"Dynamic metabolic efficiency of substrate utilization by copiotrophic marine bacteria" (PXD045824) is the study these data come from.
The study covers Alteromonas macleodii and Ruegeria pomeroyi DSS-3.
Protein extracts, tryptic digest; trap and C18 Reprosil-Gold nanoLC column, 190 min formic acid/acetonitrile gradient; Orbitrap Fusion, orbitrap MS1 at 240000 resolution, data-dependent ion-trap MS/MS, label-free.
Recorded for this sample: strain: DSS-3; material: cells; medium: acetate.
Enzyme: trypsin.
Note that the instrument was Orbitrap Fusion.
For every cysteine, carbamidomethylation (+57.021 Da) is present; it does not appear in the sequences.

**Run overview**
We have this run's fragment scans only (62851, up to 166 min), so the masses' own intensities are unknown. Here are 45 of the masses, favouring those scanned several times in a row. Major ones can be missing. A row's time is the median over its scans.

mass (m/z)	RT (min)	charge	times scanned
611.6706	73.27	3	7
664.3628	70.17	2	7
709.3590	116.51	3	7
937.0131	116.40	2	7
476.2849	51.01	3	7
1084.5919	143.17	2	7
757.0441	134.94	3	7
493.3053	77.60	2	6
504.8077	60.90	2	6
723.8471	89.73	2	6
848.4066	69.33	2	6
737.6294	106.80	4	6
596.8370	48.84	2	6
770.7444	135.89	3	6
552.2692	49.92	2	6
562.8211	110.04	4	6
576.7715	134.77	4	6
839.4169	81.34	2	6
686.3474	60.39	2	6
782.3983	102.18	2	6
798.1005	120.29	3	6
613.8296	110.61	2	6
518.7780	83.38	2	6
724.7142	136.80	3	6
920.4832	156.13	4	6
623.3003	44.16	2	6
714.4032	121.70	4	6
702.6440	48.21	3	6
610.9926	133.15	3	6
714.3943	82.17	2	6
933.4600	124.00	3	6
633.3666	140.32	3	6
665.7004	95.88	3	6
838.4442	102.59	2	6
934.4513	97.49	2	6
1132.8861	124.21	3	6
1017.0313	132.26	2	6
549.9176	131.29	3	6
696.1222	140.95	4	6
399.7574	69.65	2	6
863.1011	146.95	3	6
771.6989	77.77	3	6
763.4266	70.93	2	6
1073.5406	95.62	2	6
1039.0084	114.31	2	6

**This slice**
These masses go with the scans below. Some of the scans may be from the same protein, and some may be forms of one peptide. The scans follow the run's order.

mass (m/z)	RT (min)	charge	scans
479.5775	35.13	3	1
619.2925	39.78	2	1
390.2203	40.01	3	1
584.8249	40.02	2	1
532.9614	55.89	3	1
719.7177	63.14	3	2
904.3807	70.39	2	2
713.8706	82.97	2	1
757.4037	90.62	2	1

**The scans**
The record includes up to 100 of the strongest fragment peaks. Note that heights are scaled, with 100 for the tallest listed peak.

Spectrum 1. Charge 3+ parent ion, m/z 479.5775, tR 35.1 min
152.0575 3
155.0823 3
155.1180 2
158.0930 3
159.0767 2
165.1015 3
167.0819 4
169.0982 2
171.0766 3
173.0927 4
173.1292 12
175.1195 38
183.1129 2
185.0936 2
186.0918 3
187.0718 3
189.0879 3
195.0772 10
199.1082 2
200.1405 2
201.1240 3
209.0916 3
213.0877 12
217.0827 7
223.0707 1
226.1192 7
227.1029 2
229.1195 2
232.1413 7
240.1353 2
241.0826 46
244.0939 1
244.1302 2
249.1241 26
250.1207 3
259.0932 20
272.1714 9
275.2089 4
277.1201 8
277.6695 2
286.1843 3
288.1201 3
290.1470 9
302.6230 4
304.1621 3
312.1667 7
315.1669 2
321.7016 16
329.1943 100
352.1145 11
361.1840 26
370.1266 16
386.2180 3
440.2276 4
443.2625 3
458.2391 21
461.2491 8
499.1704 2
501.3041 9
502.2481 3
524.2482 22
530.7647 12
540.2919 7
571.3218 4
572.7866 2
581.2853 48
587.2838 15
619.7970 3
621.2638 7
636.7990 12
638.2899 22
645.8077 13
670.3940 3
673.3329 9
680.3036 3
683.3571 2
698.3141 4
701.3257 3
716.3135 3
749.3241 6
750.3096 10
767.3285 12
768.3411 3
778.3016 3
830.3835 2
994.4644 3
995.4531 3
Ranked matches: {"AKDKGAVENYADR": 0.99}
Source protein: Lipoprotein, putative (SPO2987, Q5LP63)
Ions assigned: [(158.09, "y1-NH3"), (175.12, "y1"), (183.11, "b2-NH3"), (200.14, "b2"), (290.15, "y2"), (315.17, "b3"), (361.18, "y3"), (443.26, "b4"), (524.25, "y4"), (571.32, "b6"), (621.26, "y5-NH3"), (638.29, "y5"), (670.39, "b7"), (749.32, "y6-H2O"), (750.31, "y6-NH3"), (767.33, "y6"), (994.46, "y9")]

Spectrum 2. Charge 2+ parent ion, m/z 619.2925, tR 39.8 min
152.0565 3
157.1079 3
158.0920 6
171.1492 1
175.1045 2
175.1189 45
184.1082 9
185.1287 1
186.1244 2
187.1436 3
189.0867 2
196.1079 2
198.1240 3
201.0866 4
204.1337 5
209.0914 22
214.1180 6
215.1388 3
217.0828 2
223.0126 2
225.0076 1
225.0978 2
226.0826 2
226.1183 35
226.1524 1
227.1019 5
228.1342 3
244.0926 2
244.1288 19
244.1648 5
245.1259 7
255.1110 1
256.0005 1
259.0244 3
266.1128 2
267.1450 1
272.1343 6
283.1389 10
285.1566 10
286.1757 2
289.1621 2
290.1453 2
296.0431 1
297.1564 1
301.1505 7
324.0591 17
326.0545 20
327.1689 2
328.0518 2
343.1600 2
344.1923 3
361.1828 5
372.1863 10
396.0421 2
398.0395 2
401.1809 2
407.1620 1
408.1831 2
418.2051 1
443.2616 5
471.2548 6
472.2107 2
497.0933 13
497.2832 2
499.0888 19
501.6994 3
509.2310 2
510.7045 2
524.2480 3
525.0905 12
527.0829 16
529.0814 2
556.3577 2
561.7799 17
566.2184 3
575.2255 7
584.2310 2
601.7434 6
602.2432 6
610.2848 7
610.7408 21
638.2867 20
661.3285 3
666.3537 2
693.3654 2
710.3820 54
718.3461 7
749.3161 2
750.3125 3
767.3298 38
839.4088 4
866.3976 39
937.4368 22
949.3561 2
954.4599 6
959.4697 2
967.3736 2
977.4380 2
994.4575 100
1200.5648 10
Against scan 1, this peptide measures about 199.14 Da lighter. The peaks in common include scan 1's y1, y2, y3, y4, y5, y6 and y9. Moved by the same mass: scan 1's b4 to 244.13 (b2 here), b6 to 372.19 (b4 here), b7 to 471.25 (b5 here).
Ranked matches: {"DKGAVENYADR": 0.99}
Source protein: Lipoprotein, putative (SPO2987, Q5LP63)
Ions assigned: [(157.11, "y1-H2O"), (158.09, "y1-NH3"), (175.12, "y1"), (186.12, "internal KG"), (226.08, "internal EN-H2O"), (226.12, "b2-H2O"), (227.10, "b2-NH3"), (228.13, "internal GAV"), (244.09, "internal EN"), (244.13, "b2"), (272.13, "y2-H2O"), (283.14, "b3-H2O"), (290.15, "y2"), (301.15, "b3"), (343.16, "internal VEN"), (344.19, "a4"), (361.18, "y3"), (372.19, "b4"), (443.26, "a5"), (471.25, "b5"), (524.25, "y4"), (561.78, "y10++"), (610.28, "p-H2O++"), (638.29, "y5"), (749.32, "y6-H2O"), (767.33, "y6"), (866.40, "y7"), (937.44, "y8"), (977.44, "y9-NH3"), (994.46, "y9")]

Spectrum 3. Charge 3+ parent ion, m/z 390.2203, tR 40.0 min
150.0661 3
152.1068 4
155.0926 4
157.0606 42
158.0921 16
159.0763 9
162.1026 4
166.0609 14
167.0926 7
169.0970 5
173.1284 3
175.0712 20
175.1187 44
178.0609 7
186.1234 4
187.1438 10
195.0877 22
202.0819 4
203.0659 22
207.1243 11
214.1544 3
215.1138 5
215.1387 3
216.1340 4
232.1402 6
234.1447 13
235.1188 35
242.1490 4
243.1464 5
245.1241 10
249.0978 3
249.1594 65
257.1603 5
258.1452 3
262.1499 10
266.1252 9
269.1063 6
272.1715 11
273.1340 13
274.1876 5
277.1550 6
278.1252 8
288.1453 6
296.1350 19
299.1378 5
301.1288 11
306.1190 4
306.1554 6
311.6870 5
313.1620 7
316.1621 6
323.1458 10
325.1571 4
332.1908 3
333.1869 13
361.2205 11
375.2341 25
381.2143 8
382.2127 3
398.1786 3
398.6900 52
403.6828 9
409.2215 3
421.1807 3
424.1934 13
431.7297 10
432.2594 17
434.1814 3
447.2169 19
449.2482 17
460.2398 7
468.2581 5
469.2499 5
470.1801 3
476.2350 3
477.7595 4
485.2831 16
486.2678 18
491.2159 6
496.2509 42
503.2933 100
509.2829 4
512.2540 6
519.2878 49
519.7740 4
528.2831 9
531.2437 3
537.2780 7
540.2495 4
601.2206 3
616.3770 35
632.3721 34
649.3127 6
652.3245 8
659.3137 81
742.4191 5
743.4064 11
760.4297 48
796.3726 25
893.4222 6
Ranked matches: {"LTGHQISAVSR": 0.99}
Source protein: Lipoprotein, putative (SPO2987, Q5LP63)
Ions assigned: [(158.09, "y1-NH3"), (175.12, "y1"), (187.14, "a2"), (215.14, "b2"), (245.12, "y2-NH3"), (258.15, "internal SAV"), (262.15, "y2"), (278.13, "internal TGH-H2O"), (296.14, "internal TGH"), (323.15, "internal GHQ"), (361.22, "y3"), (409.22, "b4"), (424.19, "internal TGHQ"), (432.26, "y4"), (449.25, "y8++"), (469.25, "y9-NH3++"), (477.76, "y9++"), (509.28, "a5"), (519.29, "y5"), (519.77, "y10-NH3++"), (528.28, "y10++"), (537.28, "b5"), (632.37, "y6"), (742.42, "y7-H2O"), (743.41, "y7-NH3"), (760.43, "y7")]
Looks chimeric with: SDAPHYYTGR [z=3] - b2 203.07, y2 232.14, y3 333.19, y4 496.25, y5 659.31, y6 796.37, y7 893.42

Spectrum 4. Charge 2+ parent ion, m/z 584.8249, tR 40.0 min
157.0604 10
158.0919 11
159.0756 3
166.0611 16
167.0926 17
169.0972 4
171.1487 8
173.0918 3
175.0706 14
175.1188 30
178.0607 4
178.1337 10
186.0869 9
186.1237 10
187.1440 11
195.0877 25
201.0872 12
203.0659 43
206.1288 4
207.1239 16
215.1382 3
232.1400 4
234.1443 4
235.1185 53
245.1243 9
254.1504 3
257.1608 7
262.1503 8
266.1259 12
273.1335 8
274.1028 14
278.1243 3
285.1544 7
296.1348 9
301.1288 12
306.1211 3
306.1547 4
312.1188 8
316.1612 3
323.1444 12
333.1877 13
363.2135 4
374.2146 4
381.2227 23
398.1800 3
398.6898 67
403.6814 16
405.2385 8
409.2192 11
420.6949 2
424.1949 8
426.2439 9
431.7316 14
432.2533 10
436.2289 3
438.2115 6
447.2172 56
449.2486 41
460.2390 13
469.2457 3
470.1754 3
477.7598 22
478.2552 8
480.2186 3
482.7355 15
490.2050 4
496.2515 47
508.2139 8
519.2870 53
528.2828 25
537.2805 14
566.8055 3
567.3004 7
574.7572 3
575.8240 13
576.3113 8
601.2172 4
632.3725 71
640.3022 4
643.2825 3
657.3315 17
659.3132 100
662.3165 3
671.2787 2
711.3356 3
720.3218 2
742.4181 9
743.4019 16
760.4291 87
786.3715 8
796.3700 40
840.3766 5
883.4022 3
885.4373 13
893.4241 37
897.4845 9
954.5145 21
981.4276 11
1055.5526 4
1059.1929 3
Same neutral mass as scan 3, at another charge and at about the same time. The peaks in common include scan 3's y2, y4, y5, y6, y7, y8++, y9++ and y10++.
Ranked matches: {"LTGHQISAVSR": 0.95}
Source protein: Lipoprotein, putative (SPO2987, Q5LP63)
Ions assigned: [(158.09, "y1-NH3"), (175.12, "y1"), (187.14, "a2"), (215.14, "b2"), (245.12, "y2-NH3"), (254.15, "b3-H2O"), (262.15, "y2"), (278.12, "internal TGH-H2O"), (296.13, "internal TGH"), (323.14, "internal GHQ"), (381.22, "a4"), (409.22, "b4"), (424.19, "internal TGHQ"), (432.25, "y4"), (436.23, "internal GHQI"), (449.25, "y8++"), (469.25, "y9-NH3++"), (477.76, "y9++"), (519.29, "y5"), (528.28, "y10++"), (537.28, "b5"), (575.82, "p-H2O++"), (576.31, "p-NH3++"), (632.37, "y6"), (742.42, "y7-H2O"), (743.40, "y7-NH3"), (760.43, "y7"), (897.48, "y8"), (954.51, "y9"), (1055.55, "y10")]
Looks chimeric with: SDAPHYYTGR [z=2] - b2 203.07, y2 232.14, b3 274.10, y3 333.19, y4 496.25, b5 508.21, y5 659.31, b6 671.28, y6 796.37, y7 893.42

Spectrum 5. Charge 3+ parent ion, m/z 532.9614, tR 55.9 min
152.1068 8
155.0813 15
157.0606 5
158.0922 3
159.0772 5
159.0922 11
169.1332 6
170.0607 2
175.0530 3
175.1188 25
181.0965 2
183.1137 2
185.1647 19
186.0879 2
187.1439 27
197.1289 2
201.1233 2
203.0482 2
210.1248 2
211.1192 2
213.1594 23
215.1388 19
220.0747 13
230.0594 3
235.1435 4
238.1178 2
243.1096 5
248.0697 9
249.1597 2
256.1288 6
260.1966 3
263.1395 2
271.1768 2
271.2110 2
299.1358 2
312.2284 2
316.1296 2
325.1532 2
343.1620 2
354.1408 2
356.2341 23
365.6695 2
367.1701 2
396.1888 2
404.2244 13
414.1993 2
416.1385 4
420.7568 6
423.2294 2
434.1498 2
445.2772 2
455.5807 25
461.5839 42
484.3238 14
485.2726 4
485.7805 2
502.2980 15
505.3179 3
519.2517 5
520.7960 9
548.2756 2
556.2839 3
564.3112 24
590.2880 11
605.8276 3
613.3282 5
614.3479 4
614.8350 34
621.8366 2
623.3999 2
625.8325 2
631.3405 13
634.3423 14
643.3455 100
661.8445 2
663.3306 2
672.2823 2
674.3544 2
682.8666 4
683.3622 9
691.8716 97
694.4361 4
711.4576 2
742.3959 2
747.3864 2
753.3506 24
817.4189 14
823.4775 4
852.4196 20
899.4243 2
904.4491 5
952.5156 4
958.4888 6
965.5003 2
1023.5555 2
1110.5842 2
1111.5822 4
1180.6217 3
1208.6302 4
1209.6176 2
Ranked matches: {"LTPGTSAEEARPVIR": 0.99}
Source protein: Lipoprotein, putative (SPO2987, Q5LP63)
Ions assigned: [(155.08, "internal PG"), (158.09, "y1-NH3"), (159.08, "internal GT"), (175.12, "y1"), (185.16, "internal VI-CO"), (187.14, "a2"), (197.13, "b2-H2O"), (213.16, "internal VI"), (215.14, "b2"), (238.12, "internal TPG-H2O"), (256.13, "internal TPG"), (271.18, "y2-NH3"), (343.16, "internal PGTS"), (356.23, "y6++"), (414.20, "internal PGTSA"), (420.76, "y7++"), (461.58, "y13+++"), (484.32, "y4"), (485.27, "y8++"), (520.80, "y9++"), (548.28, "b11-H2O++"), (564.31, "y10++"), (605.83, "y11-H2O++"), (614.84, "y11++"), (623.40, "y5-NH3"), (634.34, "y12-H2O++"), (643.35, "y12++"), (682.87, "y13-H2O++"), (683.36, "y13-NH3++"), (691.87, "y13++"), (694.44, "y6-NH3"), (711.46, "y6"), (742.40, "y14++"), (823.48, "y7-NH3"), (952.52, "y8-NH3"), (1023.56, "y9-NH3"), (1110.58, "y10-NH3")]
Looks chimeric with: CSWEGGQLK [z=2] - b2 248.07, y2 260.20, b3 434.15, y4 445.28, y5 502.30, y6 631.34, y7 817.42, y8 904.45

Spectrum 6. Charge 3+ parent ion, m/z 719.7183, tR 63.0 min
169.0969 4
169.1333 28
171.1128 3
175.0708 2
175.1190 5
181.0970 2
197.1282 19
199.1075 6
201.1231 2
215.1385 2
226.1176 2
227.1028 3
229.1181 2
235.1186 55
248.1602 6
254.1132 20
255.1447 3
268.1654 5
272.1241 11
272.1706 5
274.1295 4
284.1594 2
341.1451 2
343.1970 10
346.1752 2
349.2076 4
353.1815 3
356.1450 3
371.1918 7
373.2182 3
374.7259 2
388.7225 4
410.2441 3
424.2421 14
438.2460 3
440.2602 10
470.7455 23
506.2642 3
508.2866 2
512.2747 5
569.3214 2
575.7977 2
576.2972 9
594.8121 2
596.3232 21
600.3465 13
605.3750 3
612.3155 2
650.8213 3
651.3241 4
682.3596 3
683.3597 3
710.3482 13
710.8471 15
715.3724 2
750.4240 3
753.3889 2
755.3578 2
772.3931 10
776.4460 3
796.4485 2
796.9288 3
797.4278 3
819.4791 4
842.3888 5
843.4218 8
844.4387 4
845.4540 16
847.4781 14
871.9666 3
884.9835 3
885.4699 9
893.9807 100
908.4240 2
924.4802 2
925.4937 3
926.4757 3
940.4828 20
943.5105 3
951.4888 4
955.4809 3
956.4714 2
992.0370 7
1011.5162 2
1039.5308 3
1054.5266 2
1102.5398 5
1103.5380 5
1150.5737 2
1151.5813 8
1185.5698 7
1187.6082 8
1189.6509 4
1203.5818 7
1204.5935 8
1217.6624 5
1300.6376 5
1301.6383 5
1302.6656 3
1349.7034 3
Ranked matches: {"SSPVPPSRPAGLAPAGDQVTPR": 0.99}
Source protein: Lipoprotein, putative (SPO2987, Q5LP63)
Ions assigned: [(169.10, "internal PA"), (169.13, "internal PV-CO"), (171.11, "internal GL"), (175.07, "b2"), (175.12, "y1"), (181.10, "internal TP-H2O"), (197.13, "internal PV"), (199.11, "internal TP"), (201.12, "internal VT"), (226.12, "internal PAG"), (254.11, "b3-H2O"), (255.14, "y2-NH3"), (272.12, "b3"), (272.17, "y2"), (284.16, "internal SPV"), (341.15, "internal PAGD"), (343.20, "a4"), (353.18, "b4-H2O"), (371.19, "b4"), (373.22, "y3"), (438.25, "internal PPSR"), (470.75, "y9++"), (506.26, "y10++"), (600.35, "y5"), (715.37, "y6"), (772.39, "y7"), (796.93, "y16++"), (797.43, "y16++ isotope"), (845.45, "y17++"), (884.98, "y18-H2O++"), (885.47, "y18-NH3++"), (893.98, "y18++"), (940.48, "y9"), (1011.52, "y10"), (1217.66, "b13"), (1349.70, "y14")]
Looks chimeric with: HPTFLSNEYTTK [z=2] - b2 235.12, y2 248.16, y3 349.21, y4 512.27, y6 755.36, y7 842.39, y9 1102.54, y10 1203.58, y11 1300.64

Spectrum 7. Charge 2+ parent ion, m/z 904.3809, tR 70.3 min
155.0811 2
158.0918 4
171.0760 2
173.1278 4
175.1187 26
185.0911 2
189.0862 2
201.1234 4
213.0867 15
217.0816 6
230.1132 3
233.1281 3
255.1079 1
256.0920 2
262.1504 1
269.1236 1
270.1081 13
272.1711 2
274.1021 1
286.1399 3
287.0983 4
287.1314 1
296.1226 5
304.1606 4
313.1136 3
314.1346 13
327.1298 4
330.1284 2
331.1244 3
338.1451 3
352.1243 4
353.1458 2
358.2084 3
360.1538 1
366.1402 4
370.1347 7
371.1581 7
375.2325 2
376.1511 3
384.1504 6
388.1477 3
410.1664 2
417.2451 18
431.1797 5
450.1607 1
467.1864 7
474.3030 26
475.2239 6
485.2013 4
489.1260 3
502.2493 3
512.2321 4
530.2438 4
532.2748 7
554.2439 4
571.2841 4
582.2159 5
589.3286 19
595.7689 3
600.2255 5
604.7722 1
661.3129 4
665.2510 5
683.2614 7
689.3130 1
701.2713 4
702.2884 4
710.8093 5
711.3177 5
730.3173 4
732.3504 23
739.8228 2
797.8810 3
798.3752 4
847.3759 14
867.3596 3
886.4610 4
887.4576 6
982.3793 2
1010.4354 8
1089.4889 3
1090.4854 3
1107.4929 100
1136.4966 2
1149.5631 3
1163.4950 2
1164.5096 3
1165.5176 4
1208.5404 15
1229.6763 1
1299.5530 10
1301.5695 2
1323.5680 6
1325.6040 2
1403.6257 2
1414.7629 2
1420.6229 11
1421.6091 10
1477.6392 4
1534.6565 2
Ranked matches: {"TDGGGPDTPYDAEDLER": 0.99}
Source protein: Lipoprotein, putative (SPO2987, Q5LP63)
Ions assigned: [(155.08, "internal GP"), (158.09, "y1-NH3"), (175.12, "y1"), (185.09, "internal PD-CO"), (189.09, "a2"), (213.09, "internal PD"), (217.08, "b2"), (256.09, "b3-H2O"), (269.12, "internal GGGP"), (270.11, "internal GPD"), (274.10, "b3"), (287.10, "internal DGGG"), (287.13, "y2-NH3"), (296.12, "internal PDT-H2O"), (304.16, "y2"), (313.11, "b4-H2O"), (314.13, "internal PDT"), (327.13, "internal GGPD"), (331.12, "b4"), (370.13, "b5-H2O"), (371.16, "internal GPDT"), (376.15, "internal PYD"), (388.15, "b5"), (417.25, "y3"), (467.19, "b6-H2O"), (485.20, "b6"), (532.27, "y4"), (582.22, "b7-H2O"), (595.77, "y10-H2O++"), (600.23, "b7"), (604.77, "y10++"), (661.31, "y5"), (683.26, "b8-H2O"), (701.27, "b8"), (710.81, "y12++"), (730.32, "y13-H2O++"), (732.35, "y6"), (847.38, "y7"), (1010.44, "y8"), (1089.49, "y9-H2O"), (1090.49, "y9-H2O isotope"), (1107.49, "y9"), (1208.54, "y10"), (1323.57, "y11"), (1420.62, "y12"), (1477.64, "y13"), (1534.66, "y14")]

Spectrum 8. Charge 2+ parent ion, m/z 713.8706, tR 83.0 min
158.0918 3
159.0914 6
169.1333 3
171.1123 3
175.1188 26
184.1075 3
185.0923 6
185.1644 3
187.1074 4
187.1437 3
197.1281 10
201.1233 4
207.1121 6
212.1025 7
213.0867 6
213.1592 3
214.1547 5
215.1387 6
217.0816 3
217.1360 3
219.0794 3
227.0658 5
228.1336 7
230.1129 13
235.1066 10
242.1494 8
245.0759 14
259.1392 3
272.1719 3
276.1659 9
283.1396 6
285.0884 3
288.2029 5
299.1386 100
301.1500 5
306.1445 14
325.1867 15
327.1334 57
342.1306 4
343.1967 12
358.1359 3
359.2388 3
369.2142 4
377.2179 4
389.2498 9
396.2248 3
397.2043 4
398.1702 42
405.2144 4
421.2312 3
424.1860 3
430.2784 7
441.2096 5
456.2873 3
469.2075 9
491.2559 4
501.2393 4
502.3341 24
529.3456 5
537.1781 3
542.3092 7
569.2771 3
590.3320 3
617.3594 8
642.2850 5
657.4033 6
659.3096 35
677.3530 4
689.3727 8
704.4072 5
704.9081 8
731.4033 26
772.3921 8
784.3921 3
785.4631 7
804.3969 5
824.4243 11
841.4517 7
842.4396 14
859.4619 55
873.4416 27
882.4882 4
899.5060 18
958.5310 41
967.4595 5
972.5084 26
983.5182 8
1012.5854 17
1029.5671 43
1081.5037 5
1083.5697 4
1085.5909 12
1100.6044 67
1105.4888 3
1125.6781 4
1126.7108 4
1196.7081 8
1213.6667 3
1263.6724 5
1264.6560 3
Ranked matches: {"YYAAVQNDLLTR": 0.99}
Source protein: Lipoprotein, putative (SPO2987, Q5LP63)
Ions assigned: [(158.09, "y1-NH3"), (171.11, "internal AV"), (175.12, "y1"), (207.11, "internal YA-CO"), (228.13, "internal VQ"), (235.11, "internal YA"), (242.15, "internal AAV"), (259.14, "y2-NH3"), (276.17, "y2"), (299.14, "a2"), (306.14, "internal YAA"), (327.13, "b2"), (358.14, "internal QND"), (389.25, "y3"), (398.17, "b3"), (405.21, "internal YAAV"), (421.23, "y7-H2O++"), (441.21, "a4"), (469.21, "b4"), (502.33, "y4"), (617.36, "y5"), (731.40, "y6"), (841.45, "y7-H2O"), (842.44, "y7-NH3"), (859.46, "y7"), (958.53, "y8"), (1029.57, "y9"), (1083.57, "y10-NH3"), (1100.60, "y10"), (1263.67, "y11")]
Looks chimeric with: LTQIVTLPGESNR [z=2] - b2 215.14, b3 343.20, y6 659.31, y7 772.39, y8 873.44, y9 972.51, y10 1085.59

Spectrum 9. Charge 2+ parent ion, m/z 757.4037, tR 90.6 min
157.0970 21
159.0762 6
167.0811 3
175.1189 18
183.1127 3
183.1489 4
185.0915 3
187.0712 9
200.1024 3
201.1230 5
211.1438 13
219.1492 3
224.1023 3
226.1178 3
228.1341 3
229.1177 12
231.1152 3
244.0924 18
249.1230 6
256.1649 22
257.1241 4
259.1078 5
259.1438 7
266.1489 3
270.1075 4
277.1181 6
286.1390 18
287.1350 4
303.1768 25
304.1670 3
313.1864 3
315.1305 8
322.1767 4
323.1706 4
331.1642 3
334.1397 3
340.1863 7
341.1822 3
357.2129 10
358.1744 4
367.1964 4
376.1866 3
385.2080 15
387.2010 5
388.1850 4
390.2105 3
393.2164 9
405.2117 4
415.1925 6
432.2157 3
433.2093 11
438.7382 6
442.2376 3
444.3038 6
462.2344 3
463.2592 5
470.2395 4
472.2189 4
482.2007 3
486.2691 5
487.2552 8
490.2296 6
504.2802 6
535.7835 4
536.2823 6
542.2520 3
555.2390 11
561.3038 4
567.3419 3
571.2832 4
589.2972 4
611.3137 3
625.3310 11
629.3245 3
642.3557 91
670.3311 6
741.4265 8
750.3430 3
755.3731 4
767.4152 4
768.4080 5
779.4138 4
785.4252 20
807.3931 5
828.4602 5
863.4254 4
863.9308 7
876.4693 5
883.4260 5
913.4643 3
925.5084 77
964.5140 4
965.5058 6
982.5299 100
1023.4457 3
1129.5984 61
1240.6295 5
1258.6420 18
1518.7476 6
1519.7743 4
Ranked matches: {"VGVEFGPSVPLEQR": 0.99}
Source protein: Lipoprotein, putative (SPO2987, Q5LP63)
Ions assigned: [(157.10, "b2"), (167.08, "internal PS-H2O"), (175.12, "y1"), (183.15, "internal PL-CO"), (185.09, "internal PS"), (201.12, "internal VE-CO"), (211.14, "internal PL"), (229.12, "internal VE"), (249.12, "internal EF-CO"), (256.16, "b3"), (259.11, "internal EF-H2O"), (277.12, "internal EF"), (286.14, "internal GVE"), (303.18, "y2"), (322.18, "internal PLE-H2O"), (334.14, "internal EFG"), (340.19, "internal PLE"), (341.18, "internal GPSV"), (357.21, "a4"), (358.17, "internal VEF-H2O"), (367.20, "b4-H2O"), (376.19, "internal VEF"), (385.21, "b4"), (415.19, "y3-NH3"), (432.22, "y3"), (433.21, "internal GVEF"), (463.26, "y8++"), (561.30, "a6"), (571.28, "b6-H2O"), (589.30, "b6"), (625.33, "y5-NH3"), (642.36, "y5"), (741.43, "y6"), (755.37, "b8-H2O"), (828.46, "y7"), (925.51, "y8"), (964.51, "y9-H2O"), (965.51, "y9-NH3"), (982.53, "y9"), (1129.60, "y10"), (1240.63, "y11-H2O"), (1258.64, "y11")]

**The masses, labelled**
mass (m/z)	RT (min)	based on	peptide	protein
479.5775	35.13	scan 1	AKDKGAVENYADR	Lipoprotein, putative (Q5LP63)
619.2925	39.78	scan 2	DKGAVENYADR	Lipoprotein, putative (Q5LP63)
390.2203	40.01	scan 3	LTGHQISAVSR	Lipoprotein, putative (Q5LP63)
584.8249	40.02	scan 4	LTGHQISAVSR	Lipoprotein, putative (Q5LP63)
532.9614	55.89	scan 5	LTPGTSAEEARPVIR	Lipoprotein, putative (Q5LP63)
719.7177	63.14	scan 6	SSPVPPSRPAGLAPAGDQVTPR	Lipoprotein, putative (Q5LP63)
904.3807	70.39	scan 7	TDGGGPDTPYDAEDLER	Lipoprotein, putative (Q5LP63)
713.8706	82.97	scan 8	YYAAVQNDLLTR	Lipoprotein, putative (Q5LP63)
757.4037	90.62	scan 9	VGVEFGPSVPLEQR	Lipoprotein, putative (Q5LP63)

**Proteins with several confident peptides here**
- Scans 1, 2, 3, 4, 5, 6, 7, 8 and 9: 8 peptides of Lipoprotein, putative (SPO2987, Q5LP63). These scans cover residues 30-51, 61-72, 77-93, 129-155, 159-169 and 295-309 of its 320 residues.